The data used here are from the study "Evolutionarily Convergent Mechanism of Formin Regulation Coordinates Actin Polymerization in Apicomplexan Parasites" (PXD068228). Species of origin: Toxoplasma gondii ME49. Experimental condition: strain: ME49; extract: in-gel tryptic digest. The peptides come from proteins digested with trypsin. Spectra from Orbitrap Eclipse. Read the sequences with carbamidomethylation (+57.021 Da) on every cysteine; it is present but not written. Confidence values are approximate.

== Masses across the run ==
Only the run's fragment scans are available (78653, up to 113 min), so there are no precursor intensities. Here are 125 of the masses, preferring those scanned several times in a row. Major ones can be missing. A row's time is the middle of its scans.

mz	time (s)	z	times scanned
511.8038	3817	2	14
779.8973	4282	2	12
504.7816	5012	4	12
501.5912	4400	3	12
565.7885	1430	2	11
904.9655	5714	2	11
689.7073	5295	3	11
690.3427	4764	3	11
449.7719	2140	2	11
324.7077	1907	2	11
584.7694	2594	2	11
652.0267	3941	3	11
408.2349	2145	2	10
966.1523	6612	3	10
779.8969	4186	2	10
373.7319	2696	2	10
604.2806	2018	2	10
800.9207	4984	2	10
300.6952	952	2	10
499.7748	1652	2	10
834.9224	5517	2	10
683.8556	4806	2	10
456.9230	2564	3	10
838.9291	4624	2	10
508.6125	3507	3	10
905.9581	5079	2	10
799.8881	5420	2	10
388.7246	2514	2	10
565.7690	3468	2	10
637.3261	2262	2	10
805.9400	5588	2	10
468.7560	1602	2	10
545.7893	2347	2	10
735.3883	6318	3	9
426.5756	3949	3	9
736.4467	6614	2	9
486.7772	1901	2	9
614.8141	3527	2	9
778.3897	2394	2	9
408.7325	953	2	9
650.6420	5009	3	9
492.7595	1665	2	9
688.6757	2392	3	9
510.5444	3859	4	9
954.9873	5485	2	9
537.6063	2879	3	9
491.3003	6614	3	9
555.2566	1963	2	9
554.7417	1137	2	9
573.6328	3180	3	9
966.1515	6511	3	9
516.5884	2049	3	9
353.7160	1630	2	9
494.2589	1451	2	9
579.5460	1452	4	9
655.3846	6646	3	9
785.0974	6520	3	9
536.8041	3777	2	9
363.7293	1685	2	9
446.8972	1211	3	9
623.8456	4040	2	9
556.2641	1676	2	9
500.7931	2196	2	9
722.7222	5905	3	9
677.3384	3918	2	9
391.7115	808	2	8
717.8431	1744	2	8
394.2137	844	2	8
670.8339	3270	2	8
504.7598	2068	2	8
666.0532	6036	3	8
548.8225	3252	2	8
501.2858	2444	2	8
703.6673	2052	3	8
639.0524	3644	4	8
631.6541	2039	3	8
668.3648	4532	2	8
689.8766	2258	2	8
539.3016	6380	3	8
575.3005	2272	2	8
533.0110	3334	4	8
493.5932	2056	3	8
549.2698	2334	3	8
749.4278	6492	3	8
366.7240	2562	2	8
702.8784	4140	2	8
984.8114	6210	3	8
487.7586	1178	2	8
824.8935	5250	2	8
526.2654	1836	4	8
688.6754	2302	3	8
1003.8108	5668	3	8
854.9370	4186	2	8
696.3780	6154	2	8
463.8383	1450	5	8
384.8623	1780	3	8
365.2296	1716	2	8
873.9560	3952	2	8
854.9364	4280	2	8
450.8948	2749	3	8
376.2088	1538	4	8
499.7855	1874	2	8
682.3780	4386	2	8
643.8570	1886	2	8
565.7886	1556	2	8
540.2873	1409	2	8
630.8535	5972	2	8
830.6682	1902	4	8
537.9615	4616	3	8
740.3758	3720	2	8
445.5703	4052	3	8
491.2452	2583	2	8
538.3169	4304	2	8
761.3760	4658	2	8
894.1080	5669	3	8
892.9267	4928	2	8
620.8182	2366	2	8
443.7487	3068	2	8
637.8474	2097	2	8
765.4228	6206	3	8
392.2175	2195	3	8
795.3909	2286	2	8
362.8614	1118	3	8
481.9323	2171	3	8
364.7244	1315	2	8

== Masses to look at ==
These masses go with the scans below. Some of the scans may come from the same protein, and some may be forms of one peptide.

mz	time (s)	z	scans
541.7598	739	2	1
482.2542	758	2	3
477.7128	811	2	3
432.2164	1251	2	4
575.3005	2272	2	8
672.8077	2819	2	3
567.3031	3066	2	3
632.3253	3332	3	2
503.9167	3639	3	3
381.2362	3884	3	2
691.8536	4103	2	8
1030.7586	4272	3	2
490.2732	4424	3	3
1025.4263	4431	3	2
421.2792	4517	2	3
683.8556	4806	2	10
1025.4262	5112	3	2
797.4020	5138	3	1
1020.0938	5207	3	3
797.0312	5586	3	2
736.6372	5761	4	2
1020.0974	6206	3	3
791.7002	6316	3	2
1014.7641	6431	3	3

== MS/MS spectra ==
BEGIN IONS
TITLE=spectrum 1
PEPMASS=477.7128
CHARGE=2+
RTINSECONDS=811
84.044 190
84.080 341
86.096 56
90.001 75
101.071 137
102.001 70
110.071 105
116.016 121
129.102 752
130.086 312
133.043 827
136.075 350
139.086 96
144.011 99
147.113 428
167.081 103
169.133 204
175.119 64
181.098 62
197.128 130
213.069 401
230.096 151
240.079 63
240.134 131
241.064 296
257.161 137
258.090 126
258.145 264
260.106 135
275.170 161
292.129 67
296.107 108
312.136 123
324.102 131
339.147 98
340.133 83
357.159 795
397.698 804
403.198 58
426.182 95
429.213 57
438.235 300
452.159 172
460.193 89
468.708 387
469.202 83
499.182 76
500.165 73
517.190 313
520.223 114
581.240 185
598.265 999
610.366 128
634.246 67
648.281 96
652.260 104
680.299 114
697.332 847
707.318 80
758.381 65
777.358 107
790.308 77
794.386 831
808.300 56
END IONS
Candidate sequences:
* CPVCYQK [0.99]
Fragment annotation:
  84.04 immonium Q-NH3
  84.08 immonium K-NH3
  101.07 immonium Q
  129.10 y1-H2O
  130.09 y1-NH3
  133.04 a1
  136.08 immonium Y
  147.11 y1
  169.13 int(PV-CO)
  197.13 int(PV)
  230.10 a2
  240.08 b2-H2O
  257.16 y2-H2O
  258.09 b2
  258.15 y2-NH3
  260.11 int(VC)
  275.17 y2
  292.13 int(YQ)
  296.11 int(CY-CO)
  324.10 int(CY)
  339.15 b3-H2O
  357.16 b3
  397.70 y6++
  438.24 y3
  452.16 int(CYQ)
  468.71 precursor-H2O++
  469.20 precursor-NH3++
  499.18 b4-H2O
  517.19 b4
  520.22 int(PVCY)
  581.24 y4-NH3
  598.27 y4
  648.28 int(PVCYQ)
  697.33 y5
  777.36 y6-NH3
  790.31 b6-H2O
  794.39 y6

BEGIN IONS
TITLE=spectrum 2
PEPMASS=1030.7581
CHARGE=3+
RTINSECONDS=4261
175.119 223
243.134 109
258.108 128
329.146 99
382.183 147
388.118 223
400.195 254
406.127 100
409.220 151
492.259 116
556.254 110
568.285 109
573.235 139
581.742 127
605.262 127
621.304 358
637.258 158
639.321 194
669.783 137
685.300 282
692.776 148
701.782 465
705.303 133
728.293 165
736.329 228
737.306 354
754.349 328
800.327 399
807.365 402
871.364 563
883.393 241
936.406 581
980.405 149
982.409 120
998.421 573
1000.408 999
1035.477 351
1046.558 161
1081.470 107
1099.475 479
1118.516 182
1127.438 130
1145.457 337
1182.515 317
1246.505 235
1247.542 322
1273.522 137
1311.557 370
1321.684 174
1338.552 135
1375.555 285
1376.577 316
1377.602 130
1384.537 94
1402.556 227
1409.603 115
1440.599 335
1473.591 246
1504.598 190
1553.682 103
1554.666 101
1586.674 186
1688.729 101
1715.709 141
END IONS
Candidate sequences:
* EGGRPAADEDM(+15.99)QEALEEMVEADEM(+31.99)YAR [0.50]
* EGGRPAADEDM(+15.99)QEALEEM(+31.99)VEADEMYAR [0.35]
Localization is not certain.
Fragment annotation for the first candidate:
  175.12 y1
  243.13 int(LE)
  258.11 int(QE)
  329.15 int(QEA)
  382.18 b4-H2O
  400.20 b4
  409.22 y3
  568.29 b6
  573.24 b11++
  637.26 b12++
  639.32 b7
  692.78 b13-H2O++
  701.78 b13++
  728.29 b14-H2O++
  737.31 b14++
  754.35 b8
  883.39 b9
  980.41 b10-H2O
  998.42 b10
  1127.44 b11-H2O
  1145.46 b11
  1246.51 y10
  1273.52 b12
  1338.55 b13-CH4SO
  1375.56 y11
  1384.54 b13-H2O
  1402.56 b13
  1409.60 b14-CH4SO
  1473.59 b14
  1504.60 y12
  1586.67 b15
  1688.73 y14
  1715.71 b16

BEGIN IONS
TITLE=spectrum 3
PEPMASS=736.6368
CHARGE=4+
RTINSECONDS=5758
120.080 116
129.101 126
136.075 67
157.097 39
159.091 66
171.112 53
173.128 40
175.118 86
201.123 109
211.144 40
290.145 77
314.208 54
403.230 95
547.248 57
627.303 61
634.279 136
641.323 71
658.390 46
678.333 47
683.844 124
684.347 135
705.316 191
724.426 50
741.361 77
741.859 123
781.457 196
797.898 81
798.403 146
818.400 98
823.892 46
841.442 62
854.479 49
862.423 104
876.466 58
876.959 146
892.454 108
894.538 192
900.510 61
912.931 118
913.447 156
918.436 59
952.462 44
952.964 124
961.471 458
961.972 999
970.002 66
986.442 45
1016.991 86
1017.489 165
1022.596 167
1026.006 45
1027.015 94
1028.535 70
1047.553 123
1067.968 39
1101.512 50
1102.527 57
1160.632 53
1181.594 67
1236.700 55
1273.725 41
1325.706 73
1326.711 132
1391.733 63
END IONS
Candidate sequences:
* KPGLLSQGLQPTELDLSVMDRFDVER [0.90]
Fragment annotation:
  120.08 immonium F
  175.12 y1
  314.21 int(LLS)
  403.23 y3
  627.30 y10++
  641.32 y16+++
  683.84 y11++
  684.35 y11++ isotope
  724.43 b7
  741.36 y12++
  741.86 y12++ isotope
  781.46 b8
  797.90 y13++
  798.40 y13++ isotope
  862.42 y14++
  894.54 b9
  912.93 y15++
  918.44 y7-H2O
  952.46 y16-H2O++
  952.96 y16-NH3++
  961.47 y16++
  961.97 y16++ isotope
  1016.99 y17-NH3++
  1017.49 y17-NH3++ isotope
  1022.60 b10
Looks chimeric with: GVNWAAFHPSLPLIASAADDR (3+, m/z 736.71): b2 157.10, y2 290.15, y5 547.25, y6 634.28, y7 705.32, y8 818.40, y10 1028.54, y13 1325.71

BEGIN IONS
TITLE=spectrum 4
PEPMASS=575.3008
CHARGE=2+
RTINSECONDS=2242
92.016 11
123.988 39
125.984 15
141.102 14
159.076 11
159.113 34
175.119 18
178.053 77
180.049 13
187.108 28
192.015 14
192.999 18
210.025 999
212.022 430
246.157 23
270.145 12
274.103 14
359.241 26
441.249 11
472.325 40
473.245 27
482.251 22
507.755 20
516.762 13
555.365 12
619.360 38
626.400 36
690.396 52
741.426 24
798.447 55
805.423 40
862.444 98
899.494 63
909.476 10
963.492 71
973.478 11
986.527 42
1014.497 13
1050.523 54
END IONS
Candidate sequences:
* VSTGDAM(+15.99)ILAR [0.99]
Fragment annotation:
  159.11 a2
  175.12 y1
  187.11 b2
  246.16 y2
  270.15 b3-H2O
  274.10 int(TGD)
  359.24 y3
  472.33 y4
  473.25 y9-H2O++
  482.25 y9++
  516.76 y10-H2O++
  555.37 y5-CH4SO
  619.36 y5
  626.40 y6-CH4SO
  690.40 y6
  741.43 y7-CH4SO
  798.45 y8-CH4SO
  805.42 y7
  862.44 y8
  899.49 y9-CH4SO
  963.49 y9
  986.53 y10-CH4SO
  1050.52 y10

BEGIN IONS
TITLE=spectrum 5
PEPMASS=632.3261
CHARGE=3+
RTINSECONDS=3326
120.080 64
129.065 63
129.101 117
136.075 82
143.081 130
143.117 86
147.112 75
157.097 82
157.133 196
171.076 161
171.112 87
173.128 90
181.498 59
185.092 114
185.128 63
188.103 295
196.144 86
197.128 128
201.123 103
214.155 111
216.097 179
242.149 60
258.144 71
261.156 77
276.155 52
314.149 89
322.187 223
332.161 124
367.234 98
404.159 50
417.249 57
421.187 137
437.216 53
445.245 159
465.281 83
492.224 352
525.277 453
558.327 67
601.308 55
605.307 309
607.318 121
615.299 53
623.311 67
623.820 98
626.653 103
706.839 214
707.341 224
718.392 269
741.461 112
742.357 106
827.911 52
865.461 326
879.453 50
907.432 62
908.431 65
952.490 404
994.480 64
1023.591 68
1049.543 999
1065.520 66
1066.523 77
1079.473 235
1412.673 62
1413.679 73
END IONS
Candidate sequences:
* QLGLAPSYADKQAFEEK [0.90]
Fragment annotation:
  120.08 immonium F
  129.10 y1-H2O
  136.08 immonium Y
  147.11 y1
  214.16 a2
  242.15 b2
  258.14 y2-H2O
  276.16 y2
  465.28 b5-H2O
  623.31 y5
  626.65 precursor-NH3+++
  706.84 y12++
  707.34 y12++ isotope
  742.36 y13++
  879.45 y7
  994.48 y8
  1065.52 y9
  1066.52 y9 isotope
  1412.67 y12
  1413.68 y12 isotope

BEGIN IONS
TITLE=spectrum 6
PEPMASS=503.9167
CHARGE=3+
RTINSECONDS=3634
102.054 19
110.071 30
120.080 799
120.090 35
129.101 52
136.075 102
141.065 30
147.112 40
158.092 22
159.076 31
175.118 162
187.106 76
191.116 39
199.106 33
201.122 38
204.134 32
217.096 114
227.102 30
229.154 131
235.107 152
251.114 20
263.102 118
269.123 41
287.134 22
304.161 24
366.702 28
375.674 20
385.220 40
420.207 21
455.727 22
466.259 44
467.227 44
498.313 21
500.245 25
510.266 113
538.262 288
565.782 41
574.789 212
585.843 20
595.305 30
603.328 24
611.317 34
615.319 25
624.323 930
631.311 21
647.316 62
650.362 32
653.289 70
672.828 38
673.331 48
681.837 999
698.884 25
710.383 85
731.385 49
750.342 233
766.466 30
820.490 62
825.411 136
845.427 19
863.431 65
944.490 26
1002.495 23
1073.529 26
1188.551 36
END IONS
Candidate sequences:
* FDVERLPDAYER [0.99]
Fragment annotation:
  102.05 immonium E
  120.08 immonium F
  136.08 immonium Y
  158.09 y1-NH3
  175.12 y1
  235.11 a2
  263.10 b2
  287.13 y2-NH3
  304.16 y2
  375.67 y6++
  385.22 int(VER)
  467.23 y3
  500.25 int(DVER)
  510.27 y8++
  538.26 y4
  565.78 y9-H2O++
  574.79 y9++
  615.32 y10-H2O++
  624.32 y10++
  647.32 b5
  653.29 y5
  672.83 y11-H2O++
  673.33 y11-H2O++ isotope
  681.84 y11++
  750.34 y6
  863.43 y7
  1002.50 y8-NH3

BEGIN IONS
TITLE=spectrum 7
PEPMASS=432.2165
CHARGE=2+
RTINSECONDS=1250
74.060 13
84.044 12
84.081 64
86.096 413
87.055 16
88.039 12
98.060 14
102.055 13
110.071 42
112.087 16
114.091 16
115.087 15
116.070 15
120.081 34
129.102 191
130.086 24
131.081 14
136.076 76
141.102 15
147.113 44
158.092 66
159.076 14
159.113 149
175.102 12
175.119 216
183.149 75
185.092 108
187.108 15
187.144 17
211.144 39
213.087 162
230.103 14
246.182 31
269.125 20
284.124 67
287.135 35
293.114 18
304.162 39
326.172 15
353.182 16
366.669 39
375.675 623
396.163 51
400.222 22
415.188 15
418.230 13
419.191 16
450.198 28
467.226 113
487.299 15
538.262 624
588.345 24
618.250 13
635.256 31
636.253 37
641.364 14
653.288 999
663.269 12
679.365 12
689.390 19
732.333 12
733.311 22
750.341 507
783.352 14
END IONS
Relative to scan 6, the neutral mass is about 646.31 Da lighter. Recurring here: that scan's y1, y2, y3, y4, y5, y6 and y6++.
Candidate sequences:
* LPDAYER [0.99]
Fragment annotation:
  84.04 immonium E-H2O
  86.10 immonium L/I
  88.04 immonium D
  102.06 immonium E
  112.09 immonium R-NH3
  136.08 immonium Y
  158.09 y1-NH3
  175.12 y1
  183.15 a2
  185.09 int(PD-CO)
  211.14 b2
  213.09 int(PD)
  284.12 int(PDA)
  287.14 y2-NH3
  293.11 int(YE)
  304.16 y2
  326.17 b3
  366.67 y6-H2O++
  375.68 y6++
  450.20 y3-NH3
  467.23 y3
  538.26 y4
  653.29 y5
  732.33 y6-H2O
  733.31 y6-NH3
  750.34 y6
Looks chimeric with: HSNGPLTTAQIR (3+, m/z 432.23): b4 396.16, y4 487.30, y5 588.35, y6 689.39

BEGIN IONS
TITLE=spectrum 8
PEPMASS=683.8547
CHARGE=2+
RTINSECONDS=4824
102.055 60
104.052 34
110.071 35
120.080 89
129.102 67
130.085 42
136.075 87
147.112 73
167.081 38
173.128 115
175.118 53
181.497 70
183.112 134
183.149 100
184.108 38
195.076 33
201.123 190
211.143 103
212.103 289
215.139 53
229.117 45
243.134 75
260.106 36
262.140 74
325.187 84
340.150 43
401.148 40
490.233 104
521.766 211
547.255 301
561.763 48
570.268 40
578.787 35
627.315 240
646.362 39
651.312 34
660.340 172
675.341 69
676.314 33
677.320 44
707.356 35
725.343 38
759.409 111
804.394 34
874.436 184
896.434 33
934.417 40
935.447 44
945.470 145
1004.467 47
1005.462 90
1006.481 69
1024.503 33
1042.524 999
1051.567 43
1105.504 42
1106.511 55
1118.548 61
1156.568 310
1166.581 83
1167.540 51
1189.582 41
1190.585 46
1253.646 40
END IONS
Candidate sequences:
* LPNPADVLGPMDK [0.99]
Fragment annotation:
  104.05 immonium M
  129.10 y1-H2O
  130.09 y1-NH3
  147.11 y1
  183.15 a2
  184.11 int(PN-CO)
  211.14 b2
  212.10 int(PN)
  262.14 y2
  325.19 b3
  401.15 int(GPMD)
  490.23 y4
  521.77 y10++
  547.26 y5
  578.79 y11++
  627.32 y12++
  660.34 y6
  675.34 precursor-NH3++
  759.41 y7
  874.44 y8
  945.47 y9
  1042.52 y10
  1156.57 y11

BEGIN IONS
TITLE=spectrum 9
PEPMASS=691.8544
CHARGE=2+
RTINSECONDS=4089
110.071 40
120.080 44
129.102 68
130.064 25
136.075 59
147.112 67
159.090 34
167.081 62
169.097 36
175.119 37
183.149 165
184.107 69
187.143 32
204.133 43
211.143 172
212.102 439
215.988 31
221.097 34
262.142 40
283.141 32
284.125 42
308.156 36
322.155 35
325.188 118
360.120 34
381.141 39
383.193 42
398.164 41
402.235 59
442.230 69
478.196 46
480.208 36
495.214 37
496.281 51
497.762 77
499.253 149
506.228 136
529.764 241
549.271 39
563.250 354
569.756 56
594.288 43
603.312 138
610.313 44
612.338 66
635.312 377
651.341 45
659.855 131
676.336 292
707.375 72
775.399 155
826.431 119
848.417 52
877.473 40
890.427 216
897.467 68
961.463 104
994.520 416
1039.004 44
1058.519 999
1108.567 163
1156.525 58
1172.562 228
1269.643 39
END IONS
Against scan 8, the neutral mass is about 16.00 Da heavier. Recurring here: scan 8's b2, b3, y1 and y2. Moved by the same mass: that scan's y4 to 506.23, y5 to 563.25, y6 to 676.34, y7 to 775.40, y8 to 890.43.
Candidate sequences:
* LPNPADVLGPM(+15.99)DK [0.99]
Fragment annotation:
  129.10 y1-H2O
  147.11 y1
  169.10 int(PA)
  183.15 a2
  184.11 int(PN-CO)
  211.14 b2
  212.10 int(PN)
  262.14 y2
  283.14 int(NPA)
  284.13 int(PAD)
  308.16 b3-NH3
  325.19 b3
  360.12 int(PM(+15.99)D)
  383.19 int(PADV)
  398.16 int(NPAD)
  442.23 y4-CH4SO
  496.28 int(PADVL)
  497.76 y10-CH4SO++
  499.25 y5-CH4SO
  506.23 y4
  529.76 y10++
  563.25 y5
  594.29 int(PNPADV)
  603.31 y12-CH4SO++
  612.34 y6-CH4SO
  635.31 y12++
  659.86 precursor-CH4SO++
  676.34 y6
  707.38 b7
  775.40 y7
  826.43 y8-CH4SO
  877.47 b9
  890.43 y8
  897.47 y9-CH4SO
  961.46 y9
  994.52 y10-CH4SO
  1058.52 y10
  1108.57 y11-CH4SO
  1172.56 y11

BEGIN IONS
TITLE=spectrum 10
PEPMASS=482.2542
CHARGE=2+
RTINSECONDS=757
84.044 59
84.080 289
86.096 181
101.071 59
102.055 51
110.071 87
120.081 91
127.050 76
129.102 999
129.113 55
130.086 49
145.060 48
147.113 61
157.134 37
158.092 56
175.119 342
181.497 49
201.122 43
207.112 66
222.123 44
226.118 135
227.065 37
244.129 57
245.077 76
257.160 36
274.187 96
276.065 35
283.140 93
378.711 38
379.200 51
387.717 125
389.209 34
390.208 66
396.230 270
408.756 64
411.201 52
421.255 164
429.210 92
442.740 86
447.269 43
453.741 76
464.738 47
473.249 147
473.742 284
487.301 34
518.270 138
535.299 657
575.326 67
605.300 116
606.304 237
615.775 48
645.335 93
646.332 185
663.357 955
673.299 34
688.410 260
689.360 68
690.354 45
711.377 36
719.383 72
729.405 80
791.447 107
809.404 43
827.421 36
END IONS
Candidate sequences:
* GDKQNFVR [0.99]
Fragment annotation:
  84.04 immonium Q-NH3
  84.08 immonium K-NH3
  101.07 immonium Q
  120.08 immonium F
  129.11 immonium R
  145.06 a2
  158.09 y1-NH3
  175.12 y1
  244.13 int(DK)
  257.16 y2-NH3
  274.19 y2
  283.14 b3-H2O
  387.72 y6-NH3++
  396.23 y6++
  411.20 b4-H2O
  421.26 y3
  429.21 b4
  453.74 y7++
  473.25 precursor-H2O++
  473.74 precursor-NH3++
  518.27 y4-NH3
  535.30 y4
  646.33 y5-NH3
  663.36 y5
  673.30 b6-NH3
  791.45 y6

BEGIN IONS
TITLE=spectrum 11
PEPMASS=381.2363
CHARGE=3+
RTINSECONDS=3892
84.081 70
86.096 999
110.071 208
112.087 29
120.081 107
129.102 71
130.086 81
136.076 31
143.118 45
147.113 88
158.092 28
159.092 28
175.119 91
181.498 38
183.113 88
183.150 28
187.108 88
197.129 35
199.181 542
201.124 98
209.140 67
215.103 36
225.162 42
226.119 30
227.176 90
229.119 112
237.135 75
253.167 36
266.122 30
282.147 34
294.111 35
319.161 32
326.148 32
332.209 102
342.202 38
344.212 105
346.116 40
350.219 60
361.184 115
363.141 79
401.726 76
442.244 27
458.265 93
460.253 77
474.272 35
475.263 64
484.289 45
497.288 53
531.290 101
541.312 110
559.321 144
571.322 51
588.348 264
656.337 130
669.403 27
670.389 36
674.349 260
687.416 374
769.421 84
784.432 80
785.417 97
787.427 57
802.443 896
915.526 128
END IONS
Candidate sequences:
* LLLDVIRGDK [0.99]
Fragment annotation:
  84.08 immonium K-NH3
  86.10 immonium L/I
  112.09 immonium R-NH3
  129.10 y1-H2O
  130.09 y1-NH3
  147.11 y1
  187.11 int(DV-CO)
  199.18 a2
  201.12 int(LD-CO)
  215.10 int(DV)
  227.18 b2
  229.12 int(LD)
  319.16 y3
  342.20 int(LLD)
  344.21 y6++
  401.73 y7++
  442.24 int(IRGD)
  458.27 y8++
  475.26 y4
  484.29 int(DVIR)
  571.32 y5-NH3
  588.35 y5
  669.40 y6-H2O
  670.39 y6-NH3
  687.42 y6
  784.43 y7-H2O
  785.42 y7-NH3
  802.44 y7
  915.53 y8

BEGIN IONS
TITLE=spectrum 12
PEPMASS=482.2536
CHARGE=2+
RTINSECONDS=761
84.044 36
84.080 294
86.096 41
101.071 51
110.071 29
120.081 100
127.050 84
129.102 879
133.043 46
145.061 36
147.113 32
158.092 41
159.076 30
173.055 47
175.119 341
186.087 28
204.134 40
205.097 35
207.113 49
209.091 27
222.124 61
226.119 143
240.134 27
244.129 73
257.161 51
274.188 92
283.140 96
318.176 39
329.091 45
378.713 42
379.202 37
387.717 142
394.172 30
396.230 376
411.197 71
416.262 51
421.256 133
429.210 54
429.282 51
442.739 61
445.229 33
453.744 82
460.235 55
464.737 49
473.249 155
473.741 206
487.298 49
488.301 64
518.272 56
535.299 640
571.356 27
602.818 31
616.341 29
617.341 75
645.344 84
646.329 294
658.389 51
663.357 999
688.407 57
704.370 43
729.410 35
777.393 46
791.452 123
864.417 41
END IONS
Same precursor as scan 10 and at about the same time. Recurring here: scan 10's y1, y2, y3, y4, y5, y6, y6++ and y7++.
Candidate sequences:
* GDKQNFVR [0.99]
Fragment annotation:
  84.04 immonium Q-NH3
  84.08 immonium K-NH3
  101.07 immonium Q
  120.08 immonium F
  145.06 a2
  158.09 y1-NH3
  173.06 b2
  175.12 y1
  244.13 int(DK)
  257.16 y2-NH3
  274.19 y2
  283.14 b3-H2O
  387.72 y6-NH3++
  396.23 y6++
  411.20 b4-H2O
  421.26 y3
  429.21 b4
  445.23 y7-NH3++
  453.74 y7++
  473.25 precursor-H2O++
  473.74 precursor-NH3++
  518.27 y4-NH3
  535.30 y4
  646.33 y5-NH3
  663.36 y5
  791.45 y6

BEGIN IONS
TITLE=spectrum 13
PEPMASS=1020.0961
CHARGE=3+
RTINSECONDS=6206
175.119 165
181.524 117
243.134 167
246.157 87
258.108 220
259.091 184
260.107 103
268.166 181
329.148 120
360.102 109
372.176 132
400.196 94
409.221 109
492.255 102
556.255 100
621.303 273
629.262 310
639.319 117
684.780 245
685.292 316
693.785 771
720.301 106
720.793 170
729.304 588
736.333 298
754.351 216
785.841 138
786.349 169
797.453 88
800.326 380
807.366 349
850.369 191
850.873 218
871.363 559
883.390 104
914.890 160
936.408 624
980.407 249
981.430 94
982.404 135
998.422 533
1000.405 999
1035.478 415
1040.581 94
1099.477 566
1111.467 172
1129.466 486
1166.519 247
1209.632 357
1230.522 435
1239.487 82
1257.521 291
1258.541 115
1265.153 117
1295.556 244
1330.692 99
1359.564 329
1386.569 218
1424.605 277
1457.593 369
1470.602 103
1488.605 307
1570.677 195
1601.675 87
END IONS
Candidate sequences:
* EGGRPAADEDMQEALEEMVEADEM(+15.99)YAR [0.99]
Fragment annotation:
  175.12 y1
  243.13 int(LE)
  246.16 y2
  258.11 int(QE)
  259.09 int(EE)
  260.11 int(MQ)
  329.15 int(QEA)
  360.10 int(DED)
  372.18 int(LEE)
  400.20 b4
  409.22 y3
  492.26 y4-CH4SO
  556.26 y4
  621.30 b7-H2O
  629.26 b12++
  639.32 b7
  684.78 b13-H2O++
  685.29 y5
  693.79 b13++
  720.30 b14-H2O++
  720.79 b14-NH3++
  729.30 b14++
  736.33 b8-H2O
  754.35 b8
  785.84 b15++
  786.35 b15++ isotope
  800.33 y6
  807.37 y7-CH4SO
  850.37 b16++
  850.87 b16++ isotope
  871.36 y7
  883.39 b9
  914.89 b17++
  936.41 y8-CH4SO
  980.41 b18++
  982.40 y8-H2O
  998.42 b10
  1000.41 y8
  1035.48 y9-CH4SO
  1099.48 y9
  1111.47 b11-H2O
  1129.47 b11
  1166.52 y10-CH4SO
  1230.52 y10
  1257.52 b12
  1295.56 y11-CH4SO
  1359.56 y11
  1386.57 b13
  1424.61 y12-CH4SO
  1457.59 b14
  1470.60 y12-H2O
  1488.61 y12
  1570.68 b15
  1601.68 y13

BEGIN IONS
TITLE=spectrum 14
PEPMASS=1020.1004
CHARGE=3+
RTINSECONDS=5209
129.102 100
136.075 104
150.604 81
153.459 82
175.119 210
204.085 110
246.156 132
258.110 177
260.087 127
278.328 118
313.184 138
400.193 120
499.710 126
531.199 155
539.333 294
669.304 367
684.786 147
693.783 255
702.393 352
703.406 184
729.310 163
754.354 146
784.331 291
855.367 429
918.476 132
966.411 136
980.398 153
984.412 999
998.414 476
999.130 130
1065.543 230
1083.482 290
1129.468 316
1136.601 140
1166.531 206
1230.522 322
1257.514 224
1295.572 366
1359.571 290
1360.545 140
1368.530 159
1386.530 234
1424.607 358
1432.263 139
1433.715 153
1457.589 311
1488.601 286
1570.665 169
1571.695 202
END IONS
The same precursor as scan 13, but 17 min earlier. A modification may sit on another residue here, which would move the fragments between the two sites. Recurring here: scan 13's b14, b14++, b15, y1, y2, y10, y11 and y12.
Candidate sequences:
* EGGRPAADEDMQEALEEM(+15.99)VEADEMYAR [0.99]
Fragment annotation:
  136.08 immonium Y
  175.12 y1
  246.16 y2
  258.11 int(QE)
  400.19 b4
  499.71 b10++
  669.30 y5
  684.79 b13-H2O++
  693.78 b13++
  729.31 b14++
  754.35 b8
  784.33 y6
  855.37 y7
  966.41 y8-H2O
  980.40 b10-H2O
  984.41 y8
  998.41 b10
  1083.48 y9
  1129.47 b11
  1230.52 y10
  1257.51 b12
  1359.57 y11
  1368.53 b13-H2O
  1424.61 y12-CH4SO
  1457.59 b14
  1488.60 y12
  1570.67 b15

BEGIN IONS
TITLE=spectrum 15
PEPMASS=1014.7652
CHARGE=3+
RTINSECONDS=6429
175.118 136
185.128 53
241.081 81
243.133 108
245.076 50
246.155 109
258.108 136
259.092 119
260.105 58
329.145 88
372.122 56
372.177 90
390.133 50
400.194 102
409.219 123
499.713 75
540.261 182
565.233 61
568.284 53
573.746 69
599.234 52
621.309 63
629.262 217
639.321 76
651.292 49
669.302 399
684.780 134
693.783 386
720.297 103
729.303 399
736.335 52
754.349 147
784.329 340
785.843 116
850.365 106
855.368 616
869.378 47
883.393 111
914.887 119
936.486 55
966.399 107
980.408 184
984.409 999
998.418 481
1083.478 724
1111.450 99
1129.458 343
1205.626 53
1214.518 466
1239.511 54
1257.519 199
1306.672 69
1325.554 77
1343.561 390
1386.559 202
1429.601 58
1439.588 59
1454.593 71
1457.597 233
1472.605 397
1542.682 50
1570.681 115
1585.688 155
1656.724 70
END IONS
Compared with scan 13, the neutral mass is about 15.99 Da lighter. Recurring here: that scan's b15, b15++, b16++, b17++, b18++, y1, y2 and y3. Shifted by that mass: that scan's y4 to 540.26, y5 to 669.30, y6 to 784.33, y7 to 855.37, y8 to 984.41.
Candidate sequences:
* EGGRPAADEDMQEALEEMVEADEMYAR [0.99]
Fragment annotation:
  175.12 y1
  185.13 int(AL)
  241.08 int(EE-H2O)
  243.13 int(LE)
  245.08 int(DE)
  246.16 y2
  258.11 int(QE)
  259.09 int(EE)
  260.11 int(MQ)
  329.15 int(QEA)
  372.12 int(EEM-H2O)
  372.18 int(LEE)
  390.13 int(EEM)
  400.19 b4
  409.22 y3
  499.71 b10++
  540.26 y4
  565.23 b11++
  568.28 b6
  599.23 int(PAADED)
  621.31 b7-H2O
  629.26 b12++
  639.32 b7
  651.29 y5-H2O
  669.30 y5
  684.78 b13-H2O++
  693.78 b13++
  720.30 b14-H2O++
  729.30 b14++
  736.34 b8-H2O
  754.35 b8
  784.33 y6
  785.84 b15++
  850.37 b16++
  855.37 y7
  883.39 b9
  914.89 b17++
  966.40 y8-H2O
  980.41 b18++
  984.41 y8
  998.42 b10
  1083.48 y9
  1111.45 b11-H2O
  1129.46 b11
  1214.52 y10
  1239.51 b12-H2O
  1257.52 b12
  1325.55 y11-H2O
  1343.56 y11
  1386.56 b13
  1429.60 a14
  1439.59 b14-H2O
  1454.59 y12-H2O
  1457.60 b14
  1472.61 y12
  1542.68 a15
  1570.68 b15
  1585.69 y13
  1656.72 y14

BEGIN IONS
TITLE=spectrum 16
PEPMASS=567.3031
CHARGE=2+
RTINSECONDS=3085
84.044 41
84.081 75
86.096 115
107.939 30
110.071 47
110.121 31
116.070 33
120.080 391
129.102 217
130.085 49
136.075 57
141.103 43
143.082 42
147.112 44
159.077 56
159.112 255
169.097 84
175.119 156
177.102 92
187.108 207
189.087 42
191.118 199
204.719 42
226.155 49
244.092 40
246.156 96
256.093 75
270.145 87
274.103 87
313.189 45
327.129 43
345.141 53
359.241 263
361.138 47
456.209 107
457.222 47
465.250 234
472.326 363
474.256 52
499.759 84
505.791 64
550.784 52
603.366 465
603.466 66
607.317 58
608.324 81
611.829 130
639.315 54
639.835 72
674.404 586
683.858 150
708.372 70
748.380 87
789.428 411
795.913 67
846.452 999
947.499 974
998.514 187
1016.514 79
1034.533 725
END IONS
Relative to scan 4, the neutral mass is about 16.00 Da lighter. The peaks in common include that scan's b2, y1, y2, y3 and y4. Shifted by that mass: scan 4's y5 to 603.37, y6 to 674.40, y7 to 789.43, y8 to 846.45, y9 to 947.50.
Candidate sequences:
* VSTGDAMILAR [0.99]
Fragment annotation:
  86.10 immonium L/I
  159.08 int(TG)
  159.11 a2
  169.10 b2-H2O
  175.12 y1
  187.11 b2
  189.09 int(ST)
  244.09 int(GDA)
  246.16 y2
  256.09 int(TGD-H2O)
  270.15 b3-H2O
  274.10 int(TGD)
  345.14 int(TGDA)
  359.24 y3
  361.14 int(STGD)
  465.25 y9-H2O++
  472.33 y4
  474.26 y9++
  603.37 y5
  674.40 y6
  789.43 y7
  846.45 y8
  947.50 y9
  1016.51 y10-H2O
  1034.53 y10

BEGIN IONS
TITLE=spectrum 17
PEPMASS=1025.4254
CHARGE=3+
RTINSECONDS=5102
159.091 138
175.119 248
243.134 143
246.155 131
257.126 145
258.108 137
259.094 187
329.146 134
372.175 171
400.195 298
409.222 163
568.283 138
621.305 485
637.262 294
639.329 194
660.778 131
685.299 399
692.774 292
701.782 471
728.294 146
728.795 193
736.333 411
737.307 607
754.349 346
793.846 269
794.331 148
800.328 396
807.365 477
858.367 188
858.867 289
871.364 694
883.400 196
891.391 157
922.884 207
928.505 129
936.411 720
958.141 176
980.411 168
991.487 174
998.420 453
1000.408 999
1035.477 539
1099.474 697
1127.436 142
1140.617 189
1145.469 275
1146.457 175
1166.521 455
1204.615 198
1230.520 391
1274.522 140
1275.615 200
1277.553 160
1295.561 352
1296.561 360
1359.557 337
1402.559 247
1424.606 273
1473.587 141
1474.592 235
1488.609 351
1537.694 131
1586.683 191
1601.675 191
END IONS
Relative to scan 14, the neutral mass is about 15.97 Da heavier. Recurring here: that scan's b4, b8, b10, y1, y2, y10, y11 and y12. Moved by the same mass, divided by the ion's charge: scan 14's b11 to 1145.47, b13++ to 701.78, b14 to 1473.59, b14++ to 737.31, y8 to 1000.41.
Candidate sequences:
* EGGRPAADEDM(+15.99)QEALEEMVEADEM(+15.99)YAR [0.99]
Fragment annotation:
  175.12 y1
  243.13 int(LE)
  246.16 y2
  258.11 int(QE)
  259.09 int(EE)
  329.15 int(QEA)
  372.18 int(LEE)
  400.20 b4
  409.22 y3
  568.28 b6
  621.31 b7-H2O
  637.26 b12++
  639.33 b7
  685.30 y5
  692.77 b13-H2O++
  701.78 b13++
  728.29 b14-H2O++
  728.80 b14-NH3++
  736.33 b8-H2O
  737.31 b14++
  754.35 b8
  793.85 b15++
  800.33 y6
  807.37 y7-CH4SO
  858.37 b16++
  858.87 b16++ isotope
  871.36 y7
  883.40 b9
  922.88 b17++
  936.41 y8-CH4SO
  980.41 b10-H2O
  998.42 b10
  1000.41 y8
  1035.48 y9-CH4SO
  1099.47 y9
  1127.44 b11-H2O
  1145.47 b11
  1166.52 y10-CH4SO
  1230.52 y10
  1295.56 y11-CH4SO
  1296.56 y11-CH4SO isotope
  1359.56 y11
  1402.56 b13
  1424.61 y12-CH4SO
  1473.59 b14
  1474.59 b14 isotope
  1488.61 y12
  1537.69 y13-CH4SO
  1586.68 b15
  1601.68 y13

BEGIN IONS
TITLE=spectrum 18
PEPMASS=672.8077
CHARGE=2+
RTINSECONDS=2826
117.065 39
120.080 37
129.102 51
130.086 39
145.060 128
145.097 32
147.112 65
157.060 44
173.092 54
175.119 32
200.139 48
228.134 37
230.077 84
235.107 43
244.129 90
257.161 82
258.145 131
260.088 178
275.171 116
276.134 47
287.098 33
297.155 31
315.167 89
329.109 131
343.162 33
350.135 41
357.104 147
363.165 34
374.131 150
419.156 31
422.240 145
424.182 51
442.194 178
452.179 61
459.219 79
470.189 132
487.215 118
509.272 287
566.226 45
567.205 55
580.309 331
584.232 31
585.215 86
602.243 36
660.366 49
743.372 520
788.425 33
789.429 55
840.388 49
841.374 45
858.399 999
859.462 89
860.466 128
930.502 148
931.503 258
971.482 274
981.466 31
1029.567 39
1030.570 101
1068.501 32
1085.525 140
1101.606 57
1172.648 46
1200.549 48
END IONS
Candidate sequences:
* SGDNLDYASFQK [0.99]
Fragment annotation:
  117.07 a2
  120.08 immonium F
  129.10 y1-H2O
  130.09 y1-NH3
  145.06 b2
  147.11 y1
  200.14 int(NL-CO)
  228.13 int(NL)
  230.08 int(DN)
  235.11 int(YA)
  257.16 y2-H2O
  258.15 y2-NH3
  260.09 b3
  275.17 y2
  276.13 int(FQ)
  287.10 int(GDN)
  343.16 int(DNL)
  350.14 int(DYA)
  357.10 b4-NH3
  363.17 int(SFQ)
  374.13 b4
  422.24 y3
  459.22 a5
  470.19 b5-NH3
  487.22 b5
  509.27 y4
  580.31 y5
  584.23 b6-H2O
  585.22 b6-NH3
  602.24 b6
  743.37 y6
  840.39 y7-H2O
  841.37 y7-NH3
  858.40 y7
  971.48 y8
  1068.50 y9-NH3
  1085.53 y9
  1200.55 y10

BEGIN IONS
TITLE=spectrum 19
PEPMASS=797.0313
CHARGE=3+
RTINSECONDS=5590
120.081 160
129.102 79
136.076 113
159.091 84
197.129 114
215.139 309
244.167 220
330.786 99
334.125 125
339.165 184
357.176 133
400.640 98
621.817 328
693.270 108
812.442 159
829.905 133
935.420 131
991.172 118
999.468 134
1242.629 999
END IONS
Candidate sequences:
* ELNYFM(+15.99)WM(+15.99)PGFEWRPEPK [0.90]
Fragment annotation:
  120.08 immonium F
  129.10 y1-H2O
  136.08 immonium Y
  159.09 immonium W
  215.14 a2
  244.17 y2
  334.13 int(M(+15.99)W)
  339.17 b3-H2O
  357.18 b3
  621.82 y10++
  812.44 y6
  935.42 y14++
  1242.63 y10

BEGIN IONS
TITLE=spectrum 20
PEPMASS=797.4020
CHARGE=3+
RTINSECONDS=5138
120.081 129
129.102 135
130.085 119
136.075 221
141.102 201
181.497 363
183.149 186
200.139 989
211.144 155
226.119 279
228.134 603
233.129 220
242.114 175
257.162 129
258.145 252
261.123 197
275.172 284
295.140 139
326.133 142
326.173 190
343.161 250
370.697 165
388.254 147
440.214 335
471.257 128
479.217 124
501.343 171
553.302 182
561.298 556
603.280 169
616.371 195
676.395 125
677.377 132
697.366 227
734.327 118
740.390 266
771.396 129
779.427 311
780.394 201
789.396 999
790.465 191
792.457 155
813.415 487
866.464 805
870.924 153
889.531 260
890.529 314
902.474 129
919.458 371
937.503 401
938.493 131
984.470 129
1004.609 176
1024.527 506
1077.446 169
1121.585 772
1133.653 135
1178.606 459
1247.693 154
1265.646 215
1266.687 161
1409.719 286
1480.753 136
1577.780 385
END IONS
Candidate sequences:
* NIDPLPYPAGSSGPSASYDLIQK [0.99]
Fragment annotation:
  129.10 y1-H2O
  130.09 y1-NH3
  136.08 immonium Y
  183.15 int(PL-CO)
  200.14 a2
  211.14 int(PL)
  226.12 int(PAG)
  228.13 b2
  233.13 int(PY-CO)
  242.11 int(SGP)
  257.16 y2-H2O
  258.15 y2-NH3
  261.12 int(PY)
  275.17 y2
  326.13 b3-NH3
  326.17 int(IDP)
  343.16 b3
  388.25 y3
  440.21 b4
  479.22 int(SYDL)
  501.34 y4
  553.30 b5
  561.30 y10++
  616.37 y5
  779.43 y6
  780.39 y16-H2O++
  789.40 y16++
  813.42 b7
  866.46 y7
  870.92 y17++
  919.46 y18++
  937.50 y8
  1024.53 y9
  1121.59 y10
  1178.61 y11
  1265.65 y12
  1480.75 y15
  1577.78 y16

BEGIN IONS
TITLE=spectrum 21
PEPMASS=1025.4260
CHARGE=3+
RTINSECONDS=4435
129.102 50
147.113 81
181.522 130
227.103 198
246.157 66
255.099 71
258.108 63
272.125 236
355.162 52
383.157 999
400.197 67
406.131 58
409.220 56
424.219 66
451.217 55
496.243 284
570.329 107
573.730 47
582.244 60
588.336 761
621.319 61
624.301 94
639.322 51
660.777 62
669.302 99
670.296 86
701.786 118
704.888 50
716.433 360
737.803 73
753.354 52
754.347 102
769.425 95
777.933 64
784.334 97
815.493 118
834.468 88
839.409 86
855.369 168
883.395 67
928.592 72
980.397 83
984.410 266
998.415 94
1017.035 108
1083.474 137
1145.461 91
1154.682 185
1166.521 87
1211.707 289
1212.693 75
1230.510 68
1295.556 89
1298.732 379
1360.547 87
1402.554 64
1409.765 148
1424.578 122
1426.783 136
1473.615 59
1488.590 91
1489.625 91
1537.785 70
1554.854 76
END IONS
Same precursor as scan 17, but 11 min earlier. A modification may sit on another residue here, which would move the fragments between the two sites. The peaks in common include that scan's b11, b13, b13++, b14, y2, y3, y10 and y12.
Candidate sequences:
* EGGRPAADEDM(+15.99)QEALEEM(+15.99)VEADEMYAR [0.99]
Fragment annotation:
  246.16 y2
  258.11 int(AAD)
  355.16 int(PAAD)
  400.20 b4
  406.13 int(EEM(+15.99))
  409.22 y3
  621.32 b7-H2O
  639.32 b7
  669.30 y5
  701.79 b13++
  754.35 b8
  784.33 y6
  855.37 y7
  883.40 b9
  980.40 b10-H2O
  984.41 y8
  998.42 b10
  1083.47 y9
  1145.46 b11
  1166.52 y10-CH4SO
  1230.51 y10
  1295.56 y11-CH4SO
  1402.55 b13
  1473.62 b14
  1488.59 y12

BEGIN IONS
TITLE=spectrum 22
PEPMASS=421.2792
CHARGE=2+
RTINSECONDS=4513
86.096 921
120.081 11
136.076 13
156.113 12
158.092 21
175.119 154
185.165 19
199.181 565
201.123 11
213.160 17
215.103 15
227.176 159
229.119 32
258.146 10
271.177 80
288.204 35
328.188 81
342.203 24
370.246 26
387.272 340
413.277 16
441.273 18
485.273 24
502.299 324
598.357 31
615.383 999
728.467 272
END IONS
Relative to scan 11, the neutral mass is about 300.14 Da lighter. The peaks in common include that scan's b2. Shifted by that mass: scan 11's y4 to 175.12 (y1 here), y5 to 288.20 (y2 here), y6 to 387.27 (y3 here), y7 to 502.30 (y4 here), y8 to 615.38 (y5 here).
Candidate sequences:
* LLLDVIR [0.99]
Fragment annotation:
  86.10 immonium L/I
  158.09 y1-NH3
  175.12 y1
  185.17 int(VI-CO)
  199.18 a2
  201.12 int(LD-CO)
  213.16 int(VI)
  215.10 int(DV)
  227.18 b2
  229.12 int(LD)
  271.18 y2-NH3
  288.20 y2
  328.19 int(LDV)
  342.20 int(LLD)
  370.25 y3-NH3
  387.27 y3
  441.27 int(LLDV)
  485.27 y4-NH3
  502.30 y4
  598.36 y5-NH3
  615.38 y5
  728.47 y6

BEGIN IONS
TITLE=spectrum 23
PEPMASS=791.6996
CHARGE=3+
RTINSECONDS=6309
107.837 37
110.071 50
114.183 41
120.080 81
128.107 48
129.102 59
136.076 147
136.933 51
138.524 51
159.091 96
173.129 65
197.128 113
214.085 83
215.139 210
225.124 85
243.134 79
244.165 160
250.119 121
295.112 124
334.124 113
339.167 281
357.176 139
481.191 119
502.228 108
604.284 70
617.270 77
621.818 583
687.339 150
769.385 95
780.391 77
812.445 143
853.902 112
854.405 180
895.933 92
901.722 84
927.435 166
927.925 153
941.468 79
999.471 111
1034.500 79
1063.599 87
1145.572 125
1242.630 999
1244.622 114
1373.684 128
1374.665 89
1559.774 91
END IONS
Relative to scan 19, this peptide measures about 16.00 Da lighter. Recurring here: that scan's b3, y2, y6, y10 and y10++. Moved by the same mass, divided by the ion's charge: scan 19's y14++ to 927.44.
Candidate sequences:
* ELNYFM(+15.99)WMPGFEWRPEPK [0.99]
Fragment annotation:
  120.08 immonium F
  129.10 y1-H2O
  136.08 immonium Y
  159.09 immonium W
  215.14 a2
  225.12 b2-H2O
  243.13 b2
  244.17 y2
  295.11 int(FM(+15.99))
  334.12 int(M(+15.99)W)
  339.17 b3-H2O
  357.18 b3
  481.19 int(FM(+15.99)W)
  502.23 b4-H2O
  617.27 int(PGFEW)
  621.82 y10++
  687.34 y11++
  780.39 y12++
  812.45 y6
  853.90 y13++
  854.41 y13++ isotope
  927.44 y14++
  941.47 y7
  1145.57 y9
  1242.63 y10
  1373.68 y11
  1559.77 y12

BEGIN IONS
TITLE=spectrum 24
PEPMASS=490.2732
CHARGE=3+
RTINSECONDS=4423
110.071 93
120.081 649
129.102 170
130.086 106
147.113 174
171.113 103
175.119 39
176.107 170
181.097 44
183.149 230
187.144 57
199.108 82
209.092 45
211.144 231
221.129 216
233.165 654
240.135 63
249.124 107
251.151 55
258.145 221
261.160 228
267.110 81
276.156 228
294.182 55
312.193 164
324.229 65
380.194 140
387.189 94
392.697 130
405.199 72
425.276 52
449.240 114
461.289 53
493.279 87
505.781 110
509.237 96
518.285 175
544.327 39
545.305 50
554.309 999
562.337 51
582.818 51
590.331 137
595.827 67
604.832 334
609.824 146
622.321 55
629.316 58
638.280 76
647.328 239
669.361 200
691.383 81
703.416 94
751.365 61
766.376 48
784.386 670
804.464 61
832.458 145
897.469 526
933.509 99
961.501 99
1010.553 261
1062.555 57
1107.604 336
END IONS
Candidate sequences:
* IFTPLLHEIEEK [0.99]
Fragment annotation:
  110.07 immonium H
  120.08 immonium F
  129.10 y1-H2O
  130.09 y1-NH3
  147.11 y1
  171.11 int(TP-CO)
  181.10 int(TP-H2O)
  183.15 int(PL-CO)
  199.11 int(TP)
  211.14 int(PL)
  221.13 int(FT-CO)
  233.17 a2
  249.12 int(FT)
  251.15 int(LH)
  258.15 y2-H2O
  261.16 b2
  267.11 int(HE)
  276.16 y2
  294.18 int(TPL-H2O)
  312.19 int(TPL)
  324.23 int(PLL)
  380.19 int(LHE)
  387.19 y3-H2O
  392.70 y6++
  405.20 y3
  425.28 int(TPLL)
  449.24 y7++
  461.29 int(PLLH)
  493.28 int(LLHE)
  505.78 y8++
  509.24 int(HEIE)
  518.29 y4
  545.31 y9-H2O++
  554.31 y9++
  590.33 int(PLLHE)
  595.83 y10-H2O++
  604.83 y10++
  629.32 y5-H2O
  647.33 y5
  669.36 y11-H2O++
  703.42 int(PLLHEI)
  766.38 y6-H2O
  784.39 y6
  897.47 y7
  1010.55 y8
  1107.60 y9

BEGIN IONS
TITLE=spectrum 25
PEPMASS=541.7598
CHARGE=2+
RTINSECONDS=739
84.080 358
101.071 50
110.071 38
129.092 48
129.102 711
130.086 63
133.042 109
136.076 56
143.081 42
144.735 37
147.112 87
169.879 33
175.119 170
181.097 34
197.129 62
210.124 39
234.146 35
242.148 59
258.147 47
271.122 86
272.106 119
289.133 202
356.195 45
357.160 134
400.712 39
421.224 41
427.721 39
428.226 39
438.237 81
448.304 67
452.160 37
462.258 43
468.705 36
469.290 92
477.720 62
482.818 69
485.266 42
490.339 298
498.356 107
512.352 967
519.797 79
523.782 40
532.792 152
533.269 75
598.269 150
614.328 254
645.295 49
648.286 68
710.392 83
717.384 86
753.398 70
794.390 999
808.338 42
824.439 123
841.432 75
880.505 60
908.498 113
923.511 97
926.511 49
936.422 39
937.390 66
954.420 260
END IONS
Against scan 1, the neutral mass is about 128.09 Da heavier. Shared peaks include that scan's y1, y3, y4 and y6. Shifted by that mass: that scan's b4 to 645.30 (b5 here).
Candidate sequences:
* KCPVCYQK [0.99]
Fragment annotation:
  84.08 immonium K-NH3
  101.07 immonium Q
  129.10 y1-H2O
  130.09 y1-NH3
  133.04 immonium C(cam)
  136.08 immonium Y
  147.11 y1
  258.15 y2-NH3
  271.12 b2-H2O
  272.11 b2-NH3
  289.13 b2
  357.16 int(CPV)
  438.24 y3
  452.16 int(CYQ)
  468.71 b7++
  477.72 y7++
  598.27 y4
  645.30 b5
  648.29 int(PVCYQ)
  794.39 y6
  808.34 b6
  936.42 b7
  937.39 y7-NH3
  954.42 y7

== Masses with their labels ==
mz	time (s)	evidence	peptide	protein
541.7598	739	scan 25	KCPVCYQK	Calmodulin (A0A125YYD4)
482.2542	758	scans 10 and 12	GDKQNFVR	Glucose-6-phosphate 1-dehydrogenase (A0A125YW58)
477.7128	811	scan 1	CPVCYQK	Calmodulin (A0A125YYD4)
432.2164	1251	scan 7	LPDAYER	Glucose-6-phosphate 1-dehydrogenase (A0A125YW58)
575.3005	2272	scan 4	VSTGDAM(+15.99)ILAR	Calmodulin (A0A125YYD4)
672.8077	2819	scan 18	SGDNLDYASFQK	Calmodulin (A0A125YYD4)
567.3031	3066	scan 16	VSTGDAMILAR	Calmodulin (A0A125YYD4)
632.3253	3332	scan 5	QLGLAPSYADKQAFEEK	Calmodulin (A0A125YYD4)
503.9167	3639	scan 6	FDVERLPDAYER	Glucose-6-phosphate 1-dehydrogenase (A0A125YW58)
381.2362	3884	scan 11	LLLDVIRGDK	Glucose-6-phosphate 1-dehydrogenase (A0A125YW58)
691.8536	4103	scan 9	LPNPADVLGPM(+15.99)DK	Calmodulin (A0A125YYD4)
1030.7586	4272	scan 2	EGGRPAADEDM(+15.99)QEALEEMVEADEM(+31.99)YAR (site uncertain)	Calmodulin (A0A125YYD4)
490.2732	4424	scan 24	IFTPLLHEIEEK	Glucose-6-phosphate 1-dehydrogenase (A0A125YW58)
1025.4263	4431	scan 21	EGGRPAADEDM(+15.99)QEALEEM(+15.99)VEADEMYAR	Calmodulin (A0A125YYD4)
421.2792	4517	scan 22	LLLDVIR	Glucose-6-phosphate 1-dehydrogenase (A0A125YW58)
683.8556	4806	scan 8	LPNPADVLGPMDK	Calmodulin (A0A125YYD4)
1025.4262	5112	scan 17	EGGRPAADEDM(+15.99)QEALEEMVEADEM(+15.99)YAR	Calmodulin (A0A125YYD4)
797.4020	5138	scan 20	NIDPLPYPAGSSGPSASYDLIQK	Glucose-6-phosphate 1-dehydrogenase (A0A125YW58)
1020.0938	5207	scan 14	EGGRPAADEDMQEALEEM(+15.99)VEADEMYAR	Calmodulin (A0A125YYD4)
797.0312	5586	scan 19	ELNYFM(+15.99)WM(+15.99)PGFEWRPEPK	Calmodulin (A0A125YYD4)
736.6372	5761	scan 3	KPGLLSQGLQPTELDLSVMDRFDVER	Glucose-6-phosphate 1-dehydrogenase (A0A125YW58)
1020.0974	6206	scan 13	EGGRPAADEDMQEALEEMVEADEM(+15.99)YAR	Calmodulin (A0A125YYD4)
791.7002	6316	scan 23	ELNYFM(+15.99)WMPGFEWRPEPK	Calmodulin (A0A125YYD4)
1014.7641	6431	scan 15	EGGRPAADEDMQEALEEMVEADEMYAR	Calmodulin (A0A125YYD4)

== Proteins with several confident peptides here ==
- Scans 1, 2, 4, 5, 8, 9, 13, 14, 15, 16, 17, 18, 19, 21, 23 and 25: 8 peptides of Calmodulin (TGME49_257680, A0A125YYD4). These scans cover residues 7-45, 60-86 and 96-135 of its 213 residues.
- Scans 3, 6, 7, 10, 11, 12, 20, 22 and 24: 8 peptides of Glucose-6-phosphate 1-dehydrogenase (TGME49_278830, A0A125YW58). These scans cover residues 763-810 and 820-854 of its 878 residues.